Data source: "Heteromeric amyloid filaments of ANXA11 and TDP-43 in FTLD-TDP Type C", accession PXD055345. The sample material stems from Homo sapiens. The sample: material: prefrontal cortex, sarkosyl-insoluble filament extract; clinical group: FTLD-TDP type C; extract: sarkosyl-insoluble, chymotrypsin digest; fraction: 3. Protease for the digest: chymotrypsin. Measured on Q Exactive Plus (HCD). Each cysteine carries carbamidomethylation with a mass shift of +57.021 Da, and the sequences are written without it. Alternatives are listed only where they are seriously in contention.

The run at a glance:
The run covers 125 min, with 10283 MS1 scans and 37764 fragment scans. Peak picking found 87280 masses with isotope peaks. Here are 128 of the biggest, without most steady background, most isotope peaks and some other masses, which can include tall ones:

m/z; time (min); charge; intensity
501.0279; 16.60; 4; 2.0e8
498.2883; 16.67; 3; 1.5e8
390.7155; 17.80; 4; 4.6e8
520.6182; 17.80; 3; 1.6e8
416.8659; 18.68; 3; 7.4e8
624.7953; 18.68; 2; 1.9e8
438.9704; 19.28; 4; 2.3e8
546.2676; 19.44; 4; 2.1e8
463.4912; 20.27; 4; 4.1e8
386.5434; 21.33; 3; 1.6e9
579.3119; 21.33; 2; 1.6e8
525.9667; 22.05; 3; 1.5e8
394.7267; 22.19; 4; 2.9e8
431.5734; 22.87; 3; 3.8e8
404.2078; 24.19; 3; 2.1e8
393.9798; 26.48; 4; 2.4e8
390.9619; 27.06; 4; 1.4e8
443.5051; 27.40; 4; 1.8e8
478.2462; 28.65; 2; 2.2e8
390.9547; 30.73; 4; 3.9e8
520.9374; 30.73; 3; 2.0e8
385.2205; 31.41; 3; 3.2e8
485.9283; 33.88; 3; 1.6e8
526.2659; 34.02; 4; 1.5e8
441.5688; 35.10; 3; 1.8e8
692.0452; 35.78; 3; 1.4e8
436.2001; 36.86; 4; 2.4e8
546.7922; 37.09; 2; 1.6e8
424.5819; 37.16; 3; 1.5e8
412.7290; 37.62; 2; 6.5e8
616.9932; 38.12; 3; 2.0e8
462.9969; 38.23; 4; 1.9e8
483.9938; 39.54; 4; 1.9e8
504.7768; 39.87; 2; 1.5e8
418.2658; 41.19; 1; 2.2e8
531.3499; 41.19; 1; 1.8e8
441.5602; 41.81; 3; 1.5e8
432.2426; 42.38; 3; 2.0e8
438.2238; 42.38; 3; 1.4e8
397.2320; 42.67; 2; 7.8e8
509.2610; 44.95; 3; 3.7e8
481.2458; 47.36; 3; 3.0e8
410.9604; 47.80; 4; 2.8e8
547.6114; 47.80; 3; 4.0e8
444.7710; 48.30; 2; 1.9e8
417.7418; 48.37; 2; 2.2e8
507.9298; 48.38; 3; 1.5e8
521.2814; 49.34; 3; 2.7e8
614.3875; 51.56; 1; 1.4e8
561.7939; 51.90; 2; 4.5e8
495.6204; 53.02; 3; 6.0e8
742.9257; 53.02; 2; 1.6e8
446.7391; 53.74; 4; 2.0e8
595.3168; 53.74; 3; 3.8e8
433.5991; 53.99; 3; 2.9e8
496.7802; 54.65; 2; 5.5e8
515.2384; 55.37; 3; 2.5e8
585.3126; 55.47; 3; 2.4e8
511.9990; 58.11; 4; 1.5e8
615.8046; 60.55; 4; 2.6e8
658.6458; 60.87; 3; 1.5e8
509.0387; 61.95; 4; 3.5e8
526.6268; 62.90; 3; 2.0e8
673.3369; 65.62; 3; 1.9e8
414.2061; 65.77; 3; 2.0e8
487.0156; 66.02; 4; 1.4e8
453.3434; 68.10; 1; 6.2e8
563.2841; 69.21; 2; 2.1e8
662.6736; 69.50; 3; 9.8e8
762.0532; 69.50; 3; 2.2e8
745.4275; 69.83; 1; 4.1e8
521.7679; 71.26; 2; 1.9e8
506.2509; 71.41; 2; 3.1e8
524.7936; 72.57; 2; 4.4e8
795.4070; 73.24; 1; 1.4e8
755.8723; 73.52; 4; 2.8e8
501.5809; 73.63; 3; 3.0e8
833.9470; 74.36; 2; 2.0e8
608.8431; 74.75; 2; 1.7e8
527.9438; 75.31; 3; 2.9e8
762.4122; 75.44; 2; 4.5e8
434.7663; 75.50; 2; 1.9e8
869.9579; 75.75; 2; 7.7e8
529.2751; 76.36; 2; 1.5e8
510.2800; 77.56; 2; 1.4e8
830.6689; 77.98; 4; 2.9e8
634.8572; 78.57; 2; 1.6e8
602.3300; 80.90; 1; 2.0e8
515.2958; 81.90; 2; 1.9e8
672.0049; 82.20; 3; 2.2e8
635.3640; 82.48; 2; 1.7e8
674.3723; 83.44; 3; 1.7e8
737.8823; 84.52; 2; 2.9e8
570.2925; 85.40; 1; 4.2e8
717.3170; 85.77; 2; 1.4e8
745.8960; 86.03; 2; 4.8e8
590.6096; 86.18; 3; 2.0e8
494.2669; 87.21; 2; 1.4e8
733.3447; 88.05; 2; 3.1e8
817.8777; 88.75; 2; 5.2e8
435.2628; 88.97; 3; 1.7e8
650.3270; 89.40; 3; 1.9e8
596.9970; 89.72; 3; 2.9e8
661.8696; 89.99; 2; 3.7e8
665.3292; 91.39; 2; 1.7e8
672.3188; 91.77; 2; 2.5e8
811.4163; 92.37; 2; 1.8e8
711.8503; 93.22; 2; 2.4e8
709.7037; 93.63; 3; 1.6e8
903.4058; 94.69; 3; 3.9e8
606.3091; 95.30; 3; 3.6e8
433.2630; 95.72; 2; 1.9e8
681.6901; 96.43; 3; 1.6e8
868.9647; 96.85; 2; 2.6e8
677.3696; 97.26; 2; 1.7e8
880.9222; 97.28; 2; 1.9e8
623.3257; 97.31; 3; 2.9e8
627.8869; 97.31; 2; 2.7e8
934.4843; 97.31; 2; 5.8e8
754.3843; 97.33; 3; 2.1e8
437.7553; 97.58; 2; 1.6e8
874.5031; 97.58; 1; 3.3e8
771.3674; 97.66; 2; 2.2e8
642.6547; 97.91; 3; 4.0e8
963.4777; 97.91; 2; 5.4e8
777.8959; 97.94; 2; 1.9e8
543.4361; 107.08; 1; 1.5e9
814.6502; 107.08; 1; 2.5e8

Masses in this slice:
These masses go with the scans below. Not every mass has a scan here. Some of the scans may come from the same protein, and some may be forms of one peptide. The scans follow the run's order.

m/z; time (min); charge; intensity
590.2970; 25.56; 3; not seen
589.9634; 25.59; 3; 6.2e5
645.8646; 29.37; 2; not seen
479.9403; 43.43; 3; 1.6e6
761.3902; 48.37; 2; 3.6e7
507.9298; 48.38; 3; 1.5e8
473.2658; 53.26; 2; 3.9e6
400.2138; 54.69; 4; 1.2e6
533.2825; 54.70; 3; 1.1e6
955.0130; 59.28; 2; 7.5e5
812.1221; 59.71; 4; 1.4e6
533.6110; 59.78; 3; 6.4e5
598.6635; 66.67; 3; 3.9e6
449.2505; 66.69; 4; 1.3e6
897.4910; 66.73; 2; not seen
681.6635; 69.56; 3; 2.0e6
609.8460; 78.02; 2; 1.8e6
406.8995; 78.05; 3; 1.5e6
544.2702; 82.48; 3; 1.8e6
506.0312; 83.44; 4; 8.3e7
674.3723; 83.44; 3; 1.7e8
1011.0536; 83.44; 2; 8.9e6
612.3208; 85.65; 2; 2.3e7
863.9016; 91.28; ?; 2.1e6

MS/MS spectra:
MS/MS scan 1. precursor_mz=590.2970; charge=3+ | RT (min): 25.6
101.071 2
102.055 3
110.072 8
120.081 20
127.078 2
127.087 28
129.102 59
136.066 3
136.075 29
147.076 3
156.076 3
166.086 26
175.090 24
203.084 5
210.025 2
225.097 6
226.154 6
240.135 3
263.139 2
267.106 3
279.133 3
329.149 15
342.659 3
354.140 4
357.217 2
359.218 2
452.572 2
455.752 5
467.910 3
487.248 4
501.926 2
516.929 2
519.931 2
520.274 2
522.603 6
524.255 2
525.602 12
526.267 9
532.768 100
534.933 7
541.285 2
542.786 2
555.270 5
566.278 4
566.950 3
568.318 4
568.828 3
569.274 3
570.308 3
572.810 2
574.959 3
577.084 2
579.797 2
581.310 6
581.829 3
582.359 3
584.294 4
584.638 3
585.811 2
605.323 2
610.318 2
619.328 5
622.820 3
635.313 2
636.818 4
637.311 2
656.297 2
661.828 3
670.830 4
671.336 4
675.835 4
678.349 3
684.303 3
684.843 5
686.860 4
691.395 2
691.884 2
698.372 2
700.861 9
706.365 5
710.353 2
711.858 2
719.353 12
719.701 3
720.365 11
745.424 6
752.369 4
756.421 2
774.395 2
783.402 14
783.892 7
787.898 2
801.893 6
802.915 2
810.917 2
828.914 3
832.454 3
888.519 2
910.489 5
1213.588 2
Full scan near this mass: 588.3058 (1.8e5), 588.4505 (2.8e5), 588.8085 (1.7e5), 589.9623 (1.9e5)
Annotation: 166.086 y1 +F | 329.149 y2 +Y | 910.489 y7 | 455.752 y7++ | 542.786 y9++ +SS | 1213.588 y10 +E | 675.835 y11++ +H | 719.353 y12++ +S | 783.402 y13++ +K | 522.603 y13+++ | 566.278 y14+++ +M | 203.084 b2 +AM | 555.270 b5 +KSH | 684.303 b6 +E | 342.659 b6++ | 670.830 b12++ | 720.365 b13++ +V | 801.893 b14++ +Y | 710.353 y12-H2O++ | 774.395 y13-H2O++ | 661.828 b12-H2O++ | 711.858 b13-NH3++ | 175.090 a2 | 584.294 precursor-NH3+++ | 354.140 internal SHE | 520.274 internal KEVY | 582.359 internal PKKEV | 745.424 internal PKKEVY | 102.055 Imm-E | 110.072 Imm-H | 120.081 Imm-F | 136.075 Imm-Y | 671.336 b12++ 13C
Assignment: AMKSHESSPKKEVYF as its M+1 isotope (confidence 99%)
From: Phosphatidylinositol 5-phosphate 4-kinase type-2 beta (PIP4K2B, P78356)

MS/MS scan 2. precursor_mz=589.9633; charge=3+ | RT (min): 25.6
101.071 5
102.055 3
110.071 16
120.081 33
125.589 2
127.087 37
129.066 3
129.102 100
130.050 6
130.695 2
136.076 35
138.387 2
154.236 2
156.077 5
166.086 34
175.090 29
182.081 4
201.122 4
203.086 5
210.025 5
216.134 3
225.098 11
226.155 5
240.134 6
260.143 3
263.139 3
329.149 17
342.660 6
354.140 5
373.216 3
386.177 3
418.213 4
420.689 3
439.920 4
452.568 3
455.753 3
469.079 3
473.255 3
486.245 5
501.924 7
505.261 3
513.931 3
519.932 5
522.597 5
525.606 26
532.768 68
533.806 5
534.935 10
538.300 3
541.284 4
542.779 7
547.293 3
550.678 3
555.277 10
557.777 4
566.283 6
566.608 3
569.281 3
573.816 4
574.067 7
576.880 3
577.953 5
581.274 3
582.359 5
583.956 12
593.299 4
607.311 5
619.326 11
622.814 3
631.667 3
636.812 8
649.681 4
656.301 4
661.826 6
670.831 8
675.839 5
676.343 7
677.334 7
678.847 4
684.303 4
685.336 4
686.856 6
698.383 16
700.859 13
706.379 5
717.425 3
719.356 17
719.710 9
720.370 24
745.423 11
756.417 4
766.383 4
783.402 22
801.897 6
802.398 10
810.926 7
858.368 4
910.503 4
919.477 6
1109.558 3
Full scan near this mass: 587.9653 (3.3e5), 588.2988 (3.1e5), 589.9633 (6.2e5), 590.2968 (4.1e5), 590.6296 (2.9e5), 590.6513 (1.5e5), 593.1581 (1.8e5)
Annotation: 166.086 y1 +F | 329.149 y2 +Y | 910.503 y7 | 455.753 y7++ | 542.779 y9++ +SS | 607.311 y10++ +E | 675.839 y11++ +H | 719.356 y12++ +S | 783.402 y13++ +K | 566.283 y14+++ +M | 203.086 b2 +AM | 418.213 b4 +KS | 555.277 b5 +H | 684.303 b6 +E | 342.660 b6++ | 386.177 b7++ +S | 858.368 b8 +S | 670.831 b12++ | 720.370 b13++ +V | 801.897 b14++ +Y | 420.689 b8-H2O++ | 661.826 b12-H2O++ | 175.090 a2 | 583.956 precursor-H2O+++ | 354.140 internal SHE | 582.359 internal PKKEV | 745.423 internal PKKEVY | 102.055 Imm-E | 110.071 Imm-H | 120.081 Imm-F | 136.076 Imm-Y | 676.343 y11++ 13C | 802.398 b14++ 13C
Assignment: AMKSHESSPKKEVYF (confidence 99%)
From: Phosphatidylinositol 5-phosphate 4-kinase type-2 beta (PIP4K2B, P78356)

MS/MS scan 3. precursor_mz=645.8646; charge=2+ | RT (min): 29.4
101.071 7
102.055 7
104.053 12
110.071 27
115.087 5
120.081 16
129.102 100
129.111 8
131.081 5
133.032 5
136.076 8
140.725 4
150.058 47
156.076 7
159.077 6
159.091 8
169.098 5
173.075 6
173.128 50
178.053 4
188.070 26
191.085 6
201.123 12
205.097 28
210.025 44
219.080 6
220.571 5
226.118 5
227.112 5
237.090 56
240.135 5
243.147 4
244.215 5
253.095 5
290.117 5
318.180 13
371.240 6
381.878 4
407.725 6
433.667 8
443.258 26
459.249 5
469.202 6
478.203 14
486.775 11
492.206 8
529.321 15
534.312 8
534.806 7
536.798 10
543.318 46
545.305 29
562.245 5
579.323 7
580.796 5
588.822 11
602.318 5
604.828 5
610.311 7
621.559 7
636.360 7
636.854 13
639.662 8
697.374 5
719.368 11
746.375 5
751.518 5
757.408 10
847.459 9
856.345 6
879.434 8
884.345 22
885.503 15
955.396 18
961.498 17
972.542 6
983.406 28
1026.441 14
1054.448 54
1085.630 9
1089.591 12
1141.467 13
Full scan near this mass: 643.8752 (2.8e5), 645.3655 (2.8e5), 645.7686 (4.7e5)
Annotation: 205.097 y1 +W | 318.180 y2 +L | 719.368 y6 | 847.459 y7 +K | 961.498 y8 +N | 1089.591 y9 +K | 545.305 y9++ | 201.123 b2 +SI | 443.258 b4 +KN | 972.542 b9 | 486.775 b9++ | 1085.630 b10 +L | 543.318 b10++ | 536.798 y9-NH3++ | 534.312 b10-H2O++ | 534.806 b10-NH3++ | 173.128 a2 | 636.360 precursor-H2O++ | 636.854 precursor-NH3++ | 371.240 internal KNK | 102.055 Imm-E | 159.091 Imm-W
Assignment: SIKNKKGSELW as its M+1 isotope (confidence 99%)
From: Moesin (MSN, P26038)

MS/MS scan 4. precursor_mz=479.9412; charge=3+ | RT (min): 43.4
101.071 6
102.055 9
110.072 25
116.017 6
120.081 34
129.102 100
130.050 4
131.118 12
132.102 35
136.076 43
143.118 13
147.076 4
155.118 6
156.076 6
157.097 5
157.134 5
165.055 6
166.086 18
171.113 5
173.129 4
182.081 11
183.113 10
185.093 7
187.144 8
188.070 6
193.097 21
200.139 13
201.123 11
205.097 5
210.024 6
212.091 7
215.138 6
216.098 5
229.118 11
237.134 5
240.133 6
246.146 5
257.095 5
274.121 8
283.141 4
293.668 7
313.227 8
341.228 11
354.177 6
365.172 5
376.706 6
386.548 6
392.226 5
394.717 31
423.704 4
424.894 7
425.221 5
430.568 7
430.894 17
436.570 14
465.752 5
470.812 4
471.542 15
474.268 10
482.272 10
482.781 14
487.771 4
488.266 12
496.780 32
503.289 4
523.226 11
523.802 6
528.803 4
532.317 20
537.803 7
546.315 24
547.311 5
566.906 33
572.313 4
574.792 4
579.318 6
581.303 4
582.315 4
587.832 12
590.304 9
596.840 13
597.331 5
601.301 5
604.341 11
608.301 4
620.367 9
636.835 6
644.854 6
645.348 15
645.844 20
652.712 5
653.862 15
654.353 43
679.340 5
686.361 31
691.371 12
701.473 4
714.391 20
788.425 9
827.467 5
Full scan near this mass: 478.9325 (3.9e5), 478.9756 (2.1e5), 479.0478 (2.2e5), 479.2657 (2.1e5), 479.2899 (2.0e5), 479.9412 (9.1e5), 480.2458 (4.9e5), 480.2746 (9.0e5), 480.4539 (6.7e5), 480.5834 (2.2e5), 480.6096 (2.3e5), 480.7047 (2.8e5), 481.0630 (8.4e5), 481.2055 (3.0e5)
Annotation: 132.102 y1 +L | 246.146 y2 +N | 200.139 b2 +KA | 313.227 b3 +I | 496.780 b9++ | 546.315 b10++ +V | 596.840 b11++ +T | 653.862 b12++ +N | 229.118 y2-NH3 | 183.113 b2-NH3 | 487.771 b9-H2O++ | 488.266 b9-NH3++ | 537.803 b10-NH3++ | 587.832 b11-H2O++ | 644.854 b12-H2O++ | 645.348 b12-NH3++ | 474.268 precursor-NH3+++ | 102.055 Imm-E | 110.072 Imm-H | 645.844 b12-NH3++ 13C
Assignment: KAIKELGDHVTNL (confidence 99%)
From: Ferritin heavy chain (FTH1, P02794)

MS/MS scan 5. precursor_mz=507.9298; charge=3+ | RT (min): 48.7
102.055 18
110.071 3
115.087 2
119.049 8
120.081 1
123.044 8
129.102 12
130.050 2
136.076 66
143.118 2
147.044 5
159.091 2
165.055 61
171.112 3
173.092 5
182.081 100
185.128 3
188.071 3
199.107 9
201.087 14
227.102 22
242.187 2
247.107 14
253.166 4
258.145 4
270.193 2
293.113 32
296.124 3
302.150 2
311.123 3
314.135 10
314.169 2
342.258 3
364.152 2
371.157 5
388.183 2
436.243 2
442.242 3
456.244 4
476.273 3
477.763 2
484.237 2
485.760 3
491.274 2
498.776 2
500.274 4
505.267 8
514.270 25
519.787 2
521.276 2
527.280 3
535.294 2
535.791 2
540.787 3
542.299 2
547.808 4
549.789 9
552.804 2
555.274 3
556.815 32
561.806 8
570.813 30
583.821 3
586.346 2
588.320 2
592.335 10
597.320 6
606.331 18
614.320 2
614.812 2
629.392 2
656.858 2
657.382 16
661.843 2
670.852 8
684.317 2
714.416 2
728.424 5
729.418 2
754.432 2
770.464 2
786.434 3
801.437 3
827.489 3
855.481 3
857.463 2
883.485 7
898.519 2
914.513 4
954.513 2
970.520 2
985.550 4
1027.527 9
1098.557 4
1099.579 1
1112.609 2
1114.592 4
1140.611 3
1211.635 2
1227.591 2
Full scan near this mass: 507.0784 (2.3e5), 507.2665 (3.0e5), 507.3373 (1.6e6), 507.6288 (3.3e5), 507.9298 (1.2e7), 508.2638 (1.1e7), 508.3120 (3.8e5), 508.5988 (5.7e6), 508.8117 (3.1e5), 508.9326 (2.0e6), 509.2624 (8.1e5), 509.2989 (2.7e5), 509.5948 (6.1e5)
Annotation: 182.081 y1 +Y | 311.123 y2 +E | 270.193 b2 +LR | 586.346 b5 +KMG | 657.382 b6 +A | 754.432 b7 +P | 883.485 b8 +E | 442.242 b8++ | 970.520 b9 +S | 485.760 b9++ | 1027.527 b10 +G | 514.270 b10++ | 1140.611 b11 +L | 570.813 b11++ | 1211.635 b12 +A | 606.331 b12++ | 670.852 b13++ +E | 293.113 y2-H2O | 364.152 y3-H2O | 253.166 b2-NH3 | 505.267 b10-H2O++ | 561.806 b11-H2O++ | 597.320 b12-H2O++ | 661.843 b13-H2O++ | 629.392 a6 | 855.481 a8 | 143.118 internal GL-CO | 171.112 internal GL | 173.092 internal AE-CO | 185.128 internal LA | 199.107 internal PE-CO | 201.087 internal AE | 227.102 internal PE | 258.145 internal SGL | 296.124 internal PES-H2O | 314.135 internal PES | 314.169 internal LAE | 371.157 internal PESG | 484.237 internal PESGL | 555.274 internal PESGLA | 102.055 Imm-E | 136.076 Imm-Y
Assignment: LRKMGAPESGLAEY (confidence 99%)
From: Ferritin heavy chain (FTH1, P02794)

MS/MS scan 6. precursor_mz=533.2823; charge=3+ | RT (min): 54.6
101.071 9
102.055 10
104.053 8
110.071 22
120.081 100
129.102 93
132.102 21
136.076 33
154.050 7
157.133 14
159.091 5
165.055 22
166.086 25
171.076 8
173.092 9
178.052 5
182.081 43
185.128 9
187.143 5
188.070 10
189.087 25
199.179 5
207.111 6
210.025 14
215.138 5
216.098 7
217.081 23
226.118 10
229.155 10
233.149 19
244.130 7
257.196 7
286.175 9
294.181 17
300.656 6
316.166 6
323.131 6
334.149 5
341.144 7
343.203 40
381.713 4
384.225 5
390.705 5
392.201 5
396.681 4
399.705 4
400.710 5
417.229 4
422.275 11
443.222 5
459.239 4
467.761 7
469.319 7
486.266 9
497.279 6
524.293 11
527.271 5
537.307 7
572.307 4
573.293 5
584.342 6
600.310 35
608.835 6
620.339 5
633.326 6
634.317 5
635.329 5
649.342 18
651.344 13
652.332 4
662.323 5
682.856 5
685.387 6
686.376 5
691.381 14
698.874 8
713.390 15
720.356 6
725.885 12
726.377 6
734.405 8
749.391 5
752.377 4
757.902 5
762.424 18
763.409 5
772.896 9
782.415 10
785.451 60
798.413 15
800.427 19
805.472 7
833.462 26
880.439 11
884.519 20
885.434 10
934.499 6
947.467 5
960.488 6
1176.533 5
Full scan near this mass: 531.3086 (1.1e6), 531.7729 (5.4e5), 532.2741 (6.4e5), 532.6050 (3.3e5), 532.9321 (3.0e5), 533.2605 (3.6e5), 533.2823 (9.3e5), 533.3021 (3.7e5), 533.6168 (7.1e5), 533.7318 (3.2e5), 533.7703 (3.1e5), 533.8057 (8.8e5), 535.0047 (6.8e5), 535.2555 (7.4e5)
Annotation: 166.086 y1 +F | 294.181 y2 +K | 422.275 y3 +K | 537.307 y4 +D | 651.344 y5 +N | 798.413 y6 +F | 399.705 y6++ | 885.434 y7 +S | 443.222 y7++ | 691.381 y11++ | 217.081 b2 +SE | 486.266 b4 +IR | 600.310 b5 +N | 300.656 b5++ | 713.390 b6 +I | 800.427 b7 +S | 400.710 b7++ | 633.326 y5-H2O | 634.317 y5-NH3 | 390.705 y6-H2O++ | 782.415 b7-H2O | 392.201 b7-NH3++ | 189.087 a2 | 527.271 precursor-H2O+++ | 102.055 Imm-E | 120.081 Imm-F
Assignment: SEIRNISFNDKKF (confidence 99%)
From: Moesin (MSN, P26038) (or a close relative)

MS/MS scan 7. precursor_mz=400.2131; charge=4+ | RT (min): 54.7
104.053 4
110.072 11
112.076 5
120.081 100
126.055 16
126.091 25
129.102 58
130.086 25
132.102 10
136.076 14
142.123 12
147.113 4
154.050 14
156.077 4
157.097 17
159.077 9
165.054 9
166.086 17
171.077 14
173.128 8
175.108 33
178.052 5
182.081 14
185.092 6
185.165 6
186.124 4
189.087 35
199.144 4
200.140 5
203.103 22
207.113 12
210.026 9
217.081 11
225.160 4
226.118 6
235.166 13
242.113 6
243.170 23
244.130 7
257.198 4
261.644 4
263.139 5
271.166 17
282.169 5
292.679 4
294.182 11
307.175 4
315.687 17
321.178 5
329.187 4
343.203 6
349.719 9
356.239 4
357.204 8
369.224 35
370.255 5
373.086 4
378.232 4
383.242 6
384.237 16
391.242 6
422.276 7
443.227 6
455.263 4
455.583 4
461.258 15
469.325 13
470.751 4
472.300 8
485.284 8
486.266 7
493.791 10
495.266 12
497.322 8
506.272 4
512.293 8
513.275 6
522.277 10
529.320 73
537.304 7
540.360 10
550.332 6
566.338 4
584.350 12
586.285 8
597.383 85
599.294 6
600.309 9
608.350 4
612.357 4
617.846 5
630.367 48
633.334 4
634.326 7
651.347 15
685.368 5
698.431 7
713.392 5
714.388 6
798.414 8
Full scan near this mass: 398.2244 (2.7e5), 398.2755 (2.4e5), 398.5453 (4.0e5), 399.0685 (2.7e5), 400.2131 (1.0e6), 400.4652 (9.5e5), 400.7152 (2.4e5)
The same neutral mass as scan 6, in a different charge state and at about the same time. The peaks in common include that scan's b6, y1, y2, y3, y4, y5, y6 and y7++.
Annotation: 166.086 y1 +F | 294.182 y2 +K | 422.276 y3 +K | 537.304 y4 +D | 651.347 y5 +N | 798.414 y6 +F | 443.227 y7++ +S | 461.258 y11+++ | 217.081 b2 +SE | 486.266 b4 +IR | 600.309 b5 +N | 713.392 b6 +I | 357.204 b6++ | 633.334 y5-H2O | 634.326 y5-NH3 | 189.087 a2 | 384.237 internal IRN | 497.322 internal IRNI | 513.275 internal EIRN | 120.081 Imm-F
Assignment: SEIRNISFNDKKF (confidence 99%)
From: Moesin (MSN, P26038) (or a close relative)

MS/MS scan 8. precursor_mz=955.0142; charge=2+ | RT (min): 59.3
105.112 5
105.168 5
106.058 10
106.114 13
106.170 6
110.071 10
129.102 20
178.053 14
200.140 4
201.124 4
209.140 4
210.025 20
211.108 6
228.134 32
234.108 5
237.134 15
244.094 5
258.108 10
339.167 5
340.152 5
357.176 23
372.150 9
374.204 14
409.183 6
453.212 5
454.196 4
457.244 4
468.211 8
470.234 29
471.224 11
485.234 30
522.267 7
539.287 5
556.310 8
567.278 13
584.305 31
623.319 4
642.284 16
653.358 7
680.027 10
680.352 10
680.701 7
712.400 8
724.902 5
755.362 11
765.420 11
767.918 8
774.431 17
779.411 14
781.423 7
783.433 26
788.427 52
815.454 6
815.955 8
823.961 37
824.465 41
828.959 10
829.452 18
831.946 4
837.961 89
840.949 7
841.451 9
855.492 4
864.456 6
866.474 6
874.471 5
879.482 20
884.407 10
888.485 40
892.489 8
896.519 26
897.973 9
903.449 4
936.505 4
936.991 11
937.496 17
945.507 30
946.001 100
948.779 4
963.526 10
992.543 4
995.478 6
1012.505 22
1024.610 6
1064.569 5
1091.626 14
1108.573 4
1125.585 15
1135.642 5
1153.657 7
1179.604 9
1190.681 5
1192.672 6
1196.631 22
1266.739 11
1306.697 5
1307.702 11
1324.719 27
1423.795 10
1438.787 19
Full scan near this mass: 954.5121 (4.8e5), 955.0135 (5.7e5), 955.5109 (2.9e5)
Annotation: 234.108 y2 +TN | 470.234 y4 +HV | 642.284 y6 +GD | 755.362 y7 +L | 884.407 y8 +E | 1012.505 y9 +K | 1125.585 y10 +I | 1196.631 y11 +A | 1324.719 y12 +K | 1423.795 y13 +V | 840.949 y15++ +EQ | 897.973 y16++ +N | 228.134 b2 +LN | 357.176 b3 +E | 485.234 b4 +Q | 584.305 b5 +V | 712.400 b6 +K | 783.433 b7 +A | 896.519 b8 +I | 1024.610 b9 +K | 1153.657 b10 +E | 1266.739 b11 +L | 1438.787 b13 +GD | 788.427 b14++ +H | 837.961 b15++ +V | 888.485 b16++ +T | 453.212 y4-NH3 | 995.478 y9-NH3 | 1179.604 y11-NH3 | 1307.702 y12-NH3 | 767.918 y14-NH3++ | 831.946 y15-H2O++ | 211.108 b2-NH3 | 339.167 b3-H2O | 340.152 b3-NH3 | 468.211 b4-NH3 | 567.278 b5-NH3 | 765.420 b7-H2O | 1135.642 b10-H2O | 828.959 b15-H2O++ | 829.452 b15-NH3++ | 200.140 a2 | 457.244 a4 | 556.310 a5 | 945.507 precursor-H2O++ | 946.001 precursor-NH3++ | 201.124 internal VT | 209.140 internal HV-CO | 237.134 internal HV | 244.094 internal NE | 258.108 internal EQ | 372.150 internal NEQ | 409.183 internal GDHV | 110.071 Imm-H | 841.451 y15++ 13C
Assignment: LNEQVKAIKELGDHVTN as its M+1 isotope (confidence 90%)

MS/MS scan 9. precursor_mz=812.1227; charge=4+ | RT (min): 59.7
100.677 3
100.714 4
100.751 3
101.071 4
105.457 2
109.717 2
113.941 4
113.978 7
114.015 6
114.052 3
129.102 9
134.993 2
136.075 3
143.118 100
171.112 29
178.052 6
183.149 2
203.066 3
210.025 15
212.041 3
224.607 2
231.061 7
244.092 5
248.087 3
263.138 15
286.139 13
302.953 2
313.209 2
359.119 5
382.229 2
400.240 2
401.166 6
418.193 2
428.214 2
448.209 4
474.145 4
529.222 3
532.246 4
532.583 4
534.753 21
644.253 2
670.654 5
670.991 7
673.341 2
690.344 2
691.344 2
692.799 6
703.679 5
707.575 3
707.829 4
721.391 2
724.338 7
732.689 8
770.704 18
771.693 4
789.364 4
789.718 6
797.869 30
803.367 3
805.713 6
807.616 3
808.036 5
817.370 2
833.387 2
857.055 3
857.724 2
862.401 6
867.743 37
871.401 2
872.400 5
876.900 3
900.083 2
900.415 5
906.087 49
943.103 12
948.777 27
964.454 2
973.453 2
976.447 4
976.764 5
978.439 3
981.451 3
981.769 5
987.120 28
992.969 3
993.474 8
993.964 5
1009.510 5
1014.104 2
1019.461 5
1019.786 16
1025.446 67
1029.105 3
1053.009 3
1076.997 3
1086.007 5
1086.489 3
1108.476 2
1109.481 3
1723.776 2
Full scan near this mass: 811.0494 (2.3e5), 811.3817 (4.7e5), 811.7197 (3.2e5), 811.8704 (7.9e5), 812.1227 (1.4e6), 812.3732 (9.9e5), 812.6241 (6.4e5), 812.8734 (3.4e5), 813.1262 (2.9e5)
Annotation: 981.451 y8 | 534.753 y9++ +S | 692.799 y12++ +NSD | 797.869 y14++ +PI | 532.246 y14+++ | 833.387 y15++ +A | 876.900 y16++ +S | 670.654 y18+++ +TR | 703.679 y19+++ +V | 732.689 y20+++ +S | 770.704 y21+++ +N | 867.743 y23+++ +YQ | 906.087 y24+++ +D | 948.777 y25+++ +Q | 987.120 y26+++ +D | 1025.446 y27+++ +D | 171.112 b2 +GI | 286.139 b3 +D | 401.166 b4 +D | 529.222 b5 +Q | 644.253 b6 +D | 964.454 y8-NH3 | 789.364 y14-NH3++ | 143.118 a2 | 807.616 precursor-NH3++++ | 203.066 internal SD | 231.061 internal DD | 244.092 internal DQ | 359.119 internal DDQ | 474.145 internal DDQD | 101.071 Imm-Q | 136.075 Imm-Y | 532.583 y14+++ 13C | 670.991 y18+++ 13C
Assignment: GIDDQDYQNSVTRSAPINSDSQGRCGTRF as its M+1 isotope (confidence 98%)
From: Phosphatidylinositol 5-phosphate 4-kinase type-2 beta (PIP4K2B, P78356)

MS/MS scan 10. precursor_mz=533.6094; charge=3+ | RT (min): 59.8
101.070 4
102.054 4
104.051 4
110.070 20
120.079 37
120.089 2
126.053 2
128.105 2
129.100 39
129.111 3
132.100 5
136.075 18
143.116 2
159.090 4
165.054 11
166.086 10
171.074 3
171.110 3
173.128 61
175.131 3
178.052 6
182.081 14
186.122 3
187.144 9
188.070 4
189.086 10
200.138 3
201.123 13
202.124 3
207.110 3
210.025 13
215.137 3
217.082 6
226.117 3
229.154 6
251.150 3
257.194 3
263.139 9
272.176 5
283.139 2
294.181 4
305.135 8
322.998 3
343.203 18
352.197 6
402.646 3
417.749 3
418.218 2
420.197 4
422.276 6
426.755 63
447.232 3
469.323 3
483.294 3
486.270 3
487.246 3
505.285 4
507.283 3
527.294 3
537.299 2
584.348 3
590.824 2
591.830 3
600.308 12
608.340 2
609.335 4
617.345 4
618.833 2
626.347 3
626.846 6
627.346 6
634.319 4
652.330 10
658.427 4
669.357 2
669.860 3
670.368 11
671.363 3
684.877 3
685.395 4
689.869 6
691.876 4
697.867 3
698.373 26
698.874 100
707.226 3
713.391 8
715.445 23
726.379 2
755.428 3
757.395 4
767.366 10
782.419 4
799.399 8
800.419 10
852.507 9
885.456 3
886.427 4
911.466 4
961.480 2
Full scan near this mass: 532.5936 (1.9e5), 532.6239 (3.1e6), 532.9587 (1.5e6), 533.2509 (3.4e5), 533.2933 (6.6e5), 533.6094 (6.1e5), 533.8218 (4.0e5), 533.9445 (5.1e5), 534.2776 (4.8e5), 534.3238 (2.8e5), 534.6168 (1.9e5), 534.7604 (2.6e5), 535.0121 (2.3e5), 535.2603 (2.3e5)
Relative to scan 6, the neutral mass is about 0.98 Da heavier. Shared peaks include that scan's b4, b5, b6, b7, y1, y2, y3 and y4. Shifted by that mass, divided by the ion's charge: that scan's y5 to 652.330, y6 to 799.399, y7 to 886.427, y11++ to 691.876.
Annotation: 166.086 y1 +F | 294.181 y2 +K | 422.276 y3 +K | 537.299 y4 +D | 652.330 y5 +N[Deamidated] | 799.399 y6 +F | 886.427 y7 +S | 691.876 y11++ | 217.082 b2 +SE | 486.270 b4 +IR | 600.308 b5 +N | 713.391 b6 +I | 800.419 b7 +S | 634.319 y5-H2O | 782.419 b7-H2O | 189.086 a2 | 685.395 a6 | 102.054 Imm-E | 120.079 Imm-F
Assignment: SEIRNISFN[Deamidated]DKKF (confidence 99%)
From: Moesin (MSN, P26038) (or a close relative)

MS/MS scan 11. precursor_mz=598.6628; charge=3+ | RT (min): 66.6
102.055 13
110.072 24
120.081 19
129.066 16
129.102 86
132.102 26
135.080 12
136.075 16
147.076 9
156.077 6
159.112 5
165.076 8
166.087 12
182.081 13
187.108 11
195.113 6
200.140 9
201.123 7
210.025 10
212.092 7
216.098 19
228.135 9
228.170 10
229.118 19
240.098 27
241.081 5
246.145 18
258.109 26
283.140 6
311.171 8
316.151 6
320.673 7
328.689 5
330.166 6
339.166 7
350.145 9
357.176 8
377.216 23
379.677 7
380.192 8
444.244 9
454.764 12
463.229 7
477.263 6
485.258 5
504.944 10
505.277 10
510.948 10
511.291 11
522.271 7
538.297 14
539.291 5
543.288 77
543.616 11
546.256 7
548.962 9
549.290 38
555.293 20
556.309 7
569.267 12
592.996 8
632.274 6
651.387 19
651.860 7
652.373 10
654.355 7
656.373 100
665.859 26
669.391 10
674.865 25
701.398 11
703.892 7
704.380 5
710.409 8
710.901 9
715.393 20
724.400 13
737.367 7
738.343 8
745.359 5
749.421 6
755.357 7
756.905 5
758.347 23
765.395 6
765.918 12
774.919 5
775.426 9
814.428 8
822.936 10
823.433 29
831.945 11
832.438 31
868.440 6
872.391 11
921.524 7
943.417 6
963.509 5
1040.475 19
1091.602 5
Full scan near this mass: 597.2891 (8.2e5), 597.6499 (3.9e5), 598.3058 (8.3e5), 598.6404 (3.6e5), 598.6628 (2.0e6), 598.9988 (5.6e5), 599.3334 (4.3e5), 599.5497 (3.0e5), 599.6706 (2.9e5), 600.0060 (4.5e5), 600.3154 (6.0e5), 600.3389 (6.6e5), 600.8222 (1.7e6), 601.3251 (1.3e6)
Compared with scan 4, the neutral mass is about 356.16 Da heavier. The peaks in common include scan 4's y1 and y2. Shifted by that mass, divided by the ion's charge: that scan's b2 to 556.309 (b5 here), b3 to 669.391 (b6 here), b9++ to 674.865 (b12++ here), b10++ to 724.400 (b13++ here), b11++ to 774.919 (b14++ here).
Annotation: 132.102 y1 +L | 246.145 y2 +N | 258.109 b2 +EQ | 357.176 b3 +V | 556.309 b5 +KA | 669.391 b6 +I | 674.865 b12++ | 724.400 b13++ +V | 774.919 b14++ +T | 831.945 b15++ +N | 228.135 y2-H2O | 229.118 y2-NH3 | 330.166 y3-NH3 | 737.367 y7-H2O | 738.343 y7-NH3 | 710.409 y13-H2O++ | 710.901 y13-NH3++ | 240.098 b2-H2O | 241.081 b2-NH3 | 339.166 b3-H2O | 538.297 b5-H2O | 651.387 b6-H2O | 652.373 b6-NH3 | 454.764 b8-H2O++ | 665.859 b12-H2O++ | 715.393 b13-H2O++ | 765.918 b14-H2O++ | 822.936 b15-H2O++ | 823.433 b15-NH3++ | 102.055 a1 | 592.996 precursor-NH3+++ | 110.072 Imm-H | 775.426 b14++ 13C
Assignment: EQVKAIKELGDHVTNL (confidence 99%)
From: Ferritin heavy chain (FTH1, P02794)

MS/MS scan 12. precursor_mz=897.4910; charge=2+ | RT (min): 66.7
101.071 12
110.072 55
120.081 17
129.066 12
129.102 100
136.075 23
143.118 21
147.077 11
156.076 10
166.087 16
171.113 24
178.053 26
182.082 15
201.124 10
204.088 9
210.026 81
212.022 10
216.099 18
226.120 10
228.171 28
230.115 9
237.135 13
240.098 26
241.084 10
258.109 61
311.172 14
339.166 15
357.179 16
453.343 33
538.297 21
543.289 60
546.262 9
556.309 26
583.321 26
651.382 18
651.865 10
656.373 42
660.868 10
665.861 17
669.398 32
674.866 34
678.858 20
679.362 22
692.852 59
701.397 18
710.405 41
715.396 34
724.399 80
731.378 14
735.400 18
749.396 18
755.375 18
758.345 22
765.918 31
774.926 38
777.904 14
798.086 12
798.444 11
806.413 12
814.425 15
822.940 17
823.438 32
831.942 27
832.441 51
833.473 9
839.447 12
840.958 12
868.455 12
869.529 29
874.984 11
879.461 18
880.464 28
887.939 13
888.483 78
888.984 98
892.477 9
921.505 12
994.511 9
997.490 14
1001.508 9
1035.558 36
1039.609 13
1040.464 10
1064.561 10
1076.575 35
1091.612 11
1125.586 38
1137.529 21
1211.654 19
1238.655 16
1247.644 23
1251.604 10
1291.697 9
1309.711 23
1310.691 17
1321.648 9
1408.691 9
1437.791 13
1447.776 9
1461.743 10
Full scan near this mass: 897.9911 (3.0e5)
The same neutral mass as scan 11, in a different charge state and at about the same time. Shared peaks include that scan's b2, b3, b5, b6, b12++, b13++, b14++ and b15++.
Annotation: 583.321 y5 | 755.375 y7 +GD | 868.455 y8 +L | 997.490 y9 +E | 1125.586 y10 +K | 1238.655 y11 +I | 1309.711 y12 +A | 1437.791 y13 +K | 258.109 b2 +EQ | 357.179 b3 +V | 556.309 b5 +KA | 669.398 b6 +I | 1039.609 b9 +KEL | 1211.654 b11 +GD | 674.866 b12++ +H | 1447.776 b13 +V | 724.399 b13++ | 774.926 b14++ +T | 831.942 b15++ +N | 1291.697 y12-H2O | 710.405 y13-H2O++ | 240.098 b2-H2O | 241.084 b2-NH3 | 339.166 b3-H2O | 538.297 b5-H2O | 651.382 b6-H2O | 665.861 b12-H2O++ | 715.396 b13-H2O++ | 765.918 b14-H2O++ | 822.940 b15-H2O++ | 823.438 b15-NH3++ | 230.115 a2 | 888.483 precursor-H2O++ | 888.984 precursor-NH3++ | 143.118 internal LG-CO | 171.113 internal LG | 201.124 internal VT | 216.099 internal TN | 228.171 internal VK | 237.135 internal HV | 101.071 Imm-Q | 110.072 Imm-H | 832.441 b15++ 13C
Assignment: EQVKAIKELGDHVTNL (confidence 99%)
From: Ferritin heavy chain (FTH1, P02794)

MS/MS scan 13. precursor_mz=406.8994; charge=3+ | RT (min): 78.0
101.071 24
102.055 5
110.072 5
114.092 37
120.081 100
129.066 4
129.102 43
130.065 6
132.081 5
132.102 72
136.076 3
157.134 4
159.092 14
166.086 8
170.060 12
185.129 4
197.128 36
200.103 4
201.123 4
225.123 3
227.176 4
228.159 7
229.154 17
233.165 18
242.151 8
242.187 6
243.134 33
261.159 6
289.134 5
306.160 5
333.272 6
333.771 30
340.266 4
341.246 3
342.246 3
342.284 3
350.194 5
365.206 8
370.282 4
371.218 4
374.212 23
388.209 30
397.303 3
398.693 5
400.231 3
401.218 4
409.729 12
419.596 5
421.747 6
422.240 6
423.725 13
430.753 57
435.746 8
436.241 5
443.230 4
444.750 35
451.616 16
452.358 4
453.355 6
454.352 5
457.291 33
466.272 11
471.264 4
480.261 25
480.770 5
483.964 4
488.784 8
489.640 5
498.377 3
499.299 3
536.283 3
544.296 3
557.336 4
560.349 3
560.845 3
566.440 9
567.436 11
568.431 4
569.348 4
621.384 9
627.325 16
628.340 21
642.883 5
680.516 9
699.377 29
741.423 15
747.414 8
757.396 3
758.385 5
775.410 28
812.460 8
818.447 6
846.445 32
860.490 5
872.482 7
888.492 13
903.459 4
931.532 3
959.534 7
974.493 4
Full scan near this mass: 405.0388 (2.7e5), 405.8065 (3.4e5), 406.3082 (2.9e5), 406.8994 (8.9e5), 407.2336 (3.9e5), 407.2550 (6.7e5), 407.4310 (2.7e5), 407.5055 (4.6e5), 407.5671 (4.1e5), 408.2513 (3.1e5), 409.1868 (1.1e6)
Annotation: 132.102 y1 +L | 400.231 b3 +KRD | 499.299 b4 +V | 628.340 b5 +E | 775.410 b6 +F | 388.209 b6++ | 888.492 b7 +L | 444.750 b7++ | 959.534 b8 +A | 544.296 b9++ +Q | 114.092 y1-H2O | 242.151 y2-H2O | 243.134 y2-NH3 | 306.160 b5-NH3++ | 757.396 b6-H2O | 758.385 b6-NH3 | 435.746 b7-H2O++ | 436.241 b7-NH3++ | 471.264 b8-H2O++ | 747.414 a6 | 931.532 a8 | 101.071 Imm-Q | 102.055 Imm-E | 120.081 Imm-F
Assignment: KRDVEFLAQL (confidence 99%)
From: Phosphatidylinositol 5-phosphate 4-kinase type-2 beta (PIP4K2B, P78356)

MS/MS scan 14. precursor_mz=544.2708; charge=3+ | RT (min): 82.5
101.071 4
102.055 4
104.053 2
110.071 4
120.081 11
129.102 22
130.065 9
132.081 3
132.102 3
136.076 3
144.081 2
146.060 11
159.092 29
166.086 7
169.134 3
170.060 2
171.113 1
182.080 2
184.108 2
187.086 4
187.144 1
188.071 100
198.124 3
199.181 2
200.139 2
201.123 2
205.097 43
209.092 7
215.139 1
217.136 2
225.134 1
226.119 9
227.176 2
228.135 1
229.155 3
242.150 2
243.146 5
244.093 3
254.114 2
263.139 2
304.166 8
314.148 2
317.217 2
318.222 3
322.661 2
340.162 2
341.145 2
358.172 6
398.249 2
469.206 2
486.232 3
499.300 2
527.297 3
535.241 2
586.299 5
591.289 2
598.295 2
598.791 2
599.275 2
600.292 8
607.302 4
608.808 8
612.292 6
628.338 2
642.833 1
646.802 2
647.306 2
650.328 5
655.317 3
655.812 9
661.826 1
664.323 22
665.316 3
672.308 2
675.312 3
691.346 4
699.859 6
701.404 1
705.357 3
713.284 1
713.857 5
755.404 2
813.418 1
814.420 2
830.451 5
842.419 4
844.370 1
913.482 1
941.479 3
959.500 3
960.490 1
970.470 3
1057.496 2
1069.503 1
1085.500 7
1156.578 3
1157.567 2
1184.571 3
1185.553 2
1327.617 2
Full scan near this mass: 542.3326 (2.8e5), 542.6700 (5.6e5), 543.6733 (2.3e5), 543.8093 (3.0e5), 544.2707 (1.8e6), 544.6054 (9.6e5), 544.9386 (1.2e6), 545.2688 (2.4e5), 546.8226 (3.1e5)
Annotation: 205.097 y1 +W | 304.166 y2 +V | 701.404 y5 +RIQ | 830.451 y6 +E | 959.500 y7 +E | 243.146 b2 +NK | 358.172 b3 +D | 486.232 b4 +Q | 672.308 b5 +W | 600.292 b9++ | 664.323 b10++ +Q | 713.857 b11++ +V | 187.086 y1-H2O | 527.297 y4-H2O | 813.418 y6-NH3 | 941.479 y7-H2O | 225.134 b2-H2O | 226.119 b2-NH3 | 340.162 b3-H2O | 341.145 b3-NH3 | 469.206 b4-NH3 | 535.241 b8-NH3++ | 591.289 b9-H2O++ | 655.317 b10-H2O++ | 655.812 b10-NH3++ | 398.249 internal RIQ | 101.071 Imm-Q | 102.055 Imm-E | 159.092 Imm-W | 814.420 y6-NH3 13C
Assignment: NKDQWEERIQVW (confidence 98%)
From: Moesin (MSN, P26038)

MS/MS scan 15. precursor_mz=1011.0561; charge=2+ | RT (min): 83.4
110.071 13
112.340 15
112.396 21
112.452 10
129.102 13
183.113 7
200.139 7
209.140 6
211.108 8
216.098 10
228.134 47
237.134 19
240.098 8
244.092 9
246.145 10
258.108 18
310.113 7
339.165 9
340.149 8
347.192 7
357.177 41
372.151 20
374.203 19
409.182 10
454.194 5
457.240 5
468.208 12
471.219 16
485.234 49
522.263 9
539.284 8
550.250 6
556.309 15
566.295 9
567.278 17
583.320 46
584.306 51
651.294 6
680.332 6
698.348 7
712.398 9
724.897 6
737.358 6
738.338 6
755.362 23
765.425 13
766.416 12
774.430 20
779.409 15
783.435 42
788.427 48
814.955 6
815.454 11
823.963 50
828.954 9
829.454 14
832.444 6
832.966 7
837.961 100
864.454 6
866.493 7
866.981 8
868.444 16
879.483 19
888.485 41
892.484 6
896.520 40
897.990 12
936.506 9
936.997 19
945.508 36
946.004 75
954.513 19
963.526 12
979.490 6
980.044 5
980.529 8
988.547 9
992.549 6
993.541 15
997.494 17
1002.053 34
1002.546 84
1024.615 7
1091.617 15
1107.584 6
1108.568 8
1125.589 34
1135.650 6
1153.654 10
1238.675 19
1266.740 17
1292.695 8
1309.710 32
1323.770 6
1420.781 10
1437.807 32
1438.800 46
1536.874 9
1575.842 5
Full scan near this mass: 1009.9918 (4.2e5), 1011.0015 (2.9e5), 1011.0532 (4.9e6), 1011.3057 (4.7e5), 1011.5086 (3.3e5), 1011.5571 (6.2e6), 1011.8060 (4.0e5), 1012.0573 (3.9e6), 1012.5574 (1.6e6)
Against scan 12, the neutral mass is about 227.13 Da heavier. Recurring here: scan 12's y5, y7, y8, y9, y10, y11, y12 and y13. Moved by the same mass: that scan's b2 to 485.234 (b4 here), b3 to 584.306 (b5 here), b5 to 783.435 (b7 here), b6 to 896.520 (b8 here), b9 to 1266.740 (b11 here).
Annotation: 246.145 y2 +NL | 347.192 y3 +T | 583.320 y5 +HV | 698.348 y6 +D | 755.362 y7 +G | 868.444 y8 +L | 997.494 y9 +E | 1125.589 y10 +K | 1238.675 y11 +I | 1309.710 y12 +A | 1437.807 y13 +K | 1536.874 y14 +V | 832.966 y15++ +Q | 954.513 y17++ +NE | 228.134 b2 +LN | 357.177 b3 +E | 485.234 b4 +Q | 584.306 b5 +V | 712.398 b6 +K | 783.435 b7 +A | 896.520 b8 +I | 1024.615 b9 +K | 1153.654 b10 +E | 1266.740 b11 +L | 1323.770 b12 +G | 1438.800 b13 +D | 1575.842 b14 +H | 788.427 b14++ | 837.961 b15++ +V | 888.485 b16++ +T | 945.508 b17++ +N | 680.332 y6-H2O | 737.358 y7-H2O | 738.338 y7-NH3 | 979.490 y9-H2O | 1107.584 y10-H2O | 1108.568 y10-NH3 | 823.963 y15-H2O++ | 946.004 y17-NH3++ | 211.108 b2-NH3 | 339.165 b3-H2O | 340.149 b3-NH3 | 468.208 b4-NH3 | 566.295 b5-H2O | 567.278 b5-NH3 | 765.425 b7-H2O | 1135.650 b10-H2O | 1420.781 b13-H2O | 828.954 b15-H2O++ | 829.454 b15-NH3++ | 936.506 b17-H2O++ | 936.997 b17-NH3++ | 200.139 a2 | 457.240 a4 | 556.309 a5 | 1002.053 precursor-H2O++ | 1002.546 precursor-NH3++ | 209.140 internal HV-CO | 216.098 internal TN | 237.134 internal HV | 240.098 internal EQ-H2O | 244.092 internal NE | 258.108 internal EQ | 310.113 internal GDH | 372.151 internal NEQ | 409.182 internal GDHV | 471.219 internal NEQV | 110.071 Imm-H
Assignment: LNEQVKAIKELGDHVTNL (confidence 99%)
From: Ferritin heavy chain (FTH1, P02794)

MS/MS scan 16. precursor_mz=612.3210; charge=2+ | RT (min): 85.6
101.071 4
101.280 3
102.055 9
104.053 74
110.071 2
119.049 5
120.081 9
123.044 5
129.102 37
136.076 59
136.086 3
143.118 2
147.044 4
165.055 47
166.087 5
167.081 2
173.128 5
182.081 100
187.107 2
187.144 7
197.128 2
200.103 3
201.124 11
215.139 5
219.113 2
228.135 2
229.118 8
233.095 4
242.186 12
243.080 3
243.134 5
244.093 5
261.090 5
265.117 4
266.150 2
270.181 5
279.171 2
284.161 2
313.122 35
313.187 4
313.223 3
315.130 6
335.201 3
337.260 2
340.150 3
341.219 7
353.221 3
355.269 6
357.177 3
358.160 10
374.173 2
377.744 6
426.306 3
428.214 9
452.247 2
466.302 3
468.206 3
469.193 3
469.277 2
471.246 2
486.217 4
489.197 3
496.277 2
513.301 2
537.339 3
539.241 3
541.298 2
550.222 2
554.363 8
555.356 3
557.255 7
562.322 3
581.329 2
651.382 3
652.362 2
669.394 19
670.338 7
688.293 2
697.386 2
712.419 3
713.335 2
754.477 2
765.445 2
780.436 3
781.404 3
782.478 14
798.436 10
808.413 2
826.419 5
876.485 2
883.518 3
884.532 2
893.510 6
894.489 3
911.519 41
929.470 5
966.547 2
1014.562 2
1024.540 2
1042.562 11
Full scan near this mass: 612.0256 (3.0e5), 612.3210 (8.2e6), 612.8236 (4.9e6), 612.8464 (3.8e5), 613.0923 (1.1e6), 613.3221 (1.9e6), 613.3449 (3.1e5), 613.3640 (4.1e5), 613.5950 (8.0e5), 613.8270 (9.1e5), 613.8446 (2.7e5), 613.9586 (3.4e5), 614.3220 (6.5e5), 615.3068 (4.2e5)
Annotation: 182.081 y1 +Y | 313.122 y2 +M | 242.186 b2 +LK | 355.269 b3 +I | 426.306 b4 +A | 554.363 b5 +Q | 669.394 b6 +D | 335.201 b6++ | 782.478 b7 +L | 911.519 b8 +E | 1042.562 b9 +M | 337.260 b3-H2O | 537.339 b5-NH3 | 651.382 b6-H2O | 652.362 b6-NH3 | 765.445 b7-NH3 | 893.510 b8-H2O | 894.489 b8-NH3 | 1024.540 b9-H2O | 754.477 a7 | 1014.562 a9 | 200.103 internal AQ | 201.124 internal DL-CO | 215.139 internal LE-CO | 229.118 internal DL | 233.095 internal EM-CO | 243.080 internal EM-H2O | 243.134 internal LE | 244.093 internal QD | 261.090 internal EM | 313.187 internal IAQ | 313.223 internal KIA | 315.130 internal AQD | 340.150 internal DLE-H2O | 357.177 internal QDL | 358.160 internal DLE | 374.173 internal LEM | 428.214 internal IAQD | 486.217 internal QDLE | 101.071 Imm-Q | 102.055 Imm-E | 104.053 Imm-M | 136.076 Imm-Y
Assignment: LKIAQDLEMY (confidence 98%)
From: Moesin (MSN, P26038) (or a close relative)

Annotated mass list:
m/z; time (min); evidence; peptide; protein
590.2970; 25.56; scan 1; AMKSHESSPKKEVYF as its M+1 isotope; PIP4K2B
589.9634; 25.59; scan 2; AMKSHESSPKKEVYF; PIP4K2B
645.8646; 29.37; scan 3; SIKNKKGSELW as its M+1 isotope; MSN
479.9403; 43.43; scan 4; KAIKELGDHVTNL; FTH1
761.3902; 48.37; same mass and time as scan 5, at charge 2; LRKMGAPESGLAEY; FTH1
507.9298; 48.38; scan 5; LRKMGAPESGLAEY; FTH1
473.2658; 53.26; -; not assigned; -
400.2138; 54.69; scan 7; SEIRNISFNDKKF; MSN (or a close relative)
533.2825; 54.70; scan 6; SEIRNISFNDKKF; MSN (or a close relative)
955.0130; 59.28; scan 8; LNEQVKAIKELGDHVTN as its M+1 isotope; -
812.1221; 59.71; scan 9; GIDDQDYQNSVTRSAPINSDSQGRCGTRF as its M+1 isotope; PIP4K2B
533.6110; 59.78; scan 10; SEIRNISFN[Deamidated]DKKF; MSN (or a close relative)
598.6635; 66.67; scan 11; EQVKAIKELGDHVTNL; FTH1
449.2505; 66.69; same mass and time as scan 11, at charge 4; EQVKAIKELGDHVTNL; FTH1
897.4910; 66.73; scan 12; EQVKAIKELGDHVTNL; FTH1
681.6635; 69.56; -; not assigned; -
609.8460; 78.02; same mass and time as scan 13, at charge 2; KRDVEFLAQL; PIP4K2B
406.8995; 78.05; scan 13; KRDVEFLAQL; PIP4K2B
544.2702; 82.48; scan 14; NKDQWEERIQVW; MSN
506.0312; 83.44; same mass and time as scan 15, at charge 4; LNEQVKAIKELGDHVTNL; FTH1
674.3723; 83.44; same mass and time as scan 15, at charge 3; LNEQVKAIKELGDHVTNL; FTH1
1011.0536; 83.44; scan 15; LNEQVKAIKELGDHVTNL; FTH1
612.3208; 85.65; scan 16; LKIAQDLEMY; MSN (or a close relative)
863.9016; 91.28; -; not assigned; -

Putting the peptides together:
- Scans 1, 2, 9 and 13: 3 peptides of Phosphatidylinositol 5-phosphate 4-kinase type-2 beta (PIP4K2B, P78356). These scans cover residues 111-139, 265-274 and 350-364 of its 416 residues.
- Scans 3, 6, 7, 10, 14 and 16: 4 peptides of Moesin (MSN, P26038). These scans cover residues 164-175, 192-201, 207-217 and 243-255 of its 577 residues. 2 of the peptides could also come from a close relative.
- Scans 4, 5, 11, 12 and 15: 4 peptides of Ferritin heavy chain (FTH1, P02794). These scans cover residues 139-169 of its 183 residues.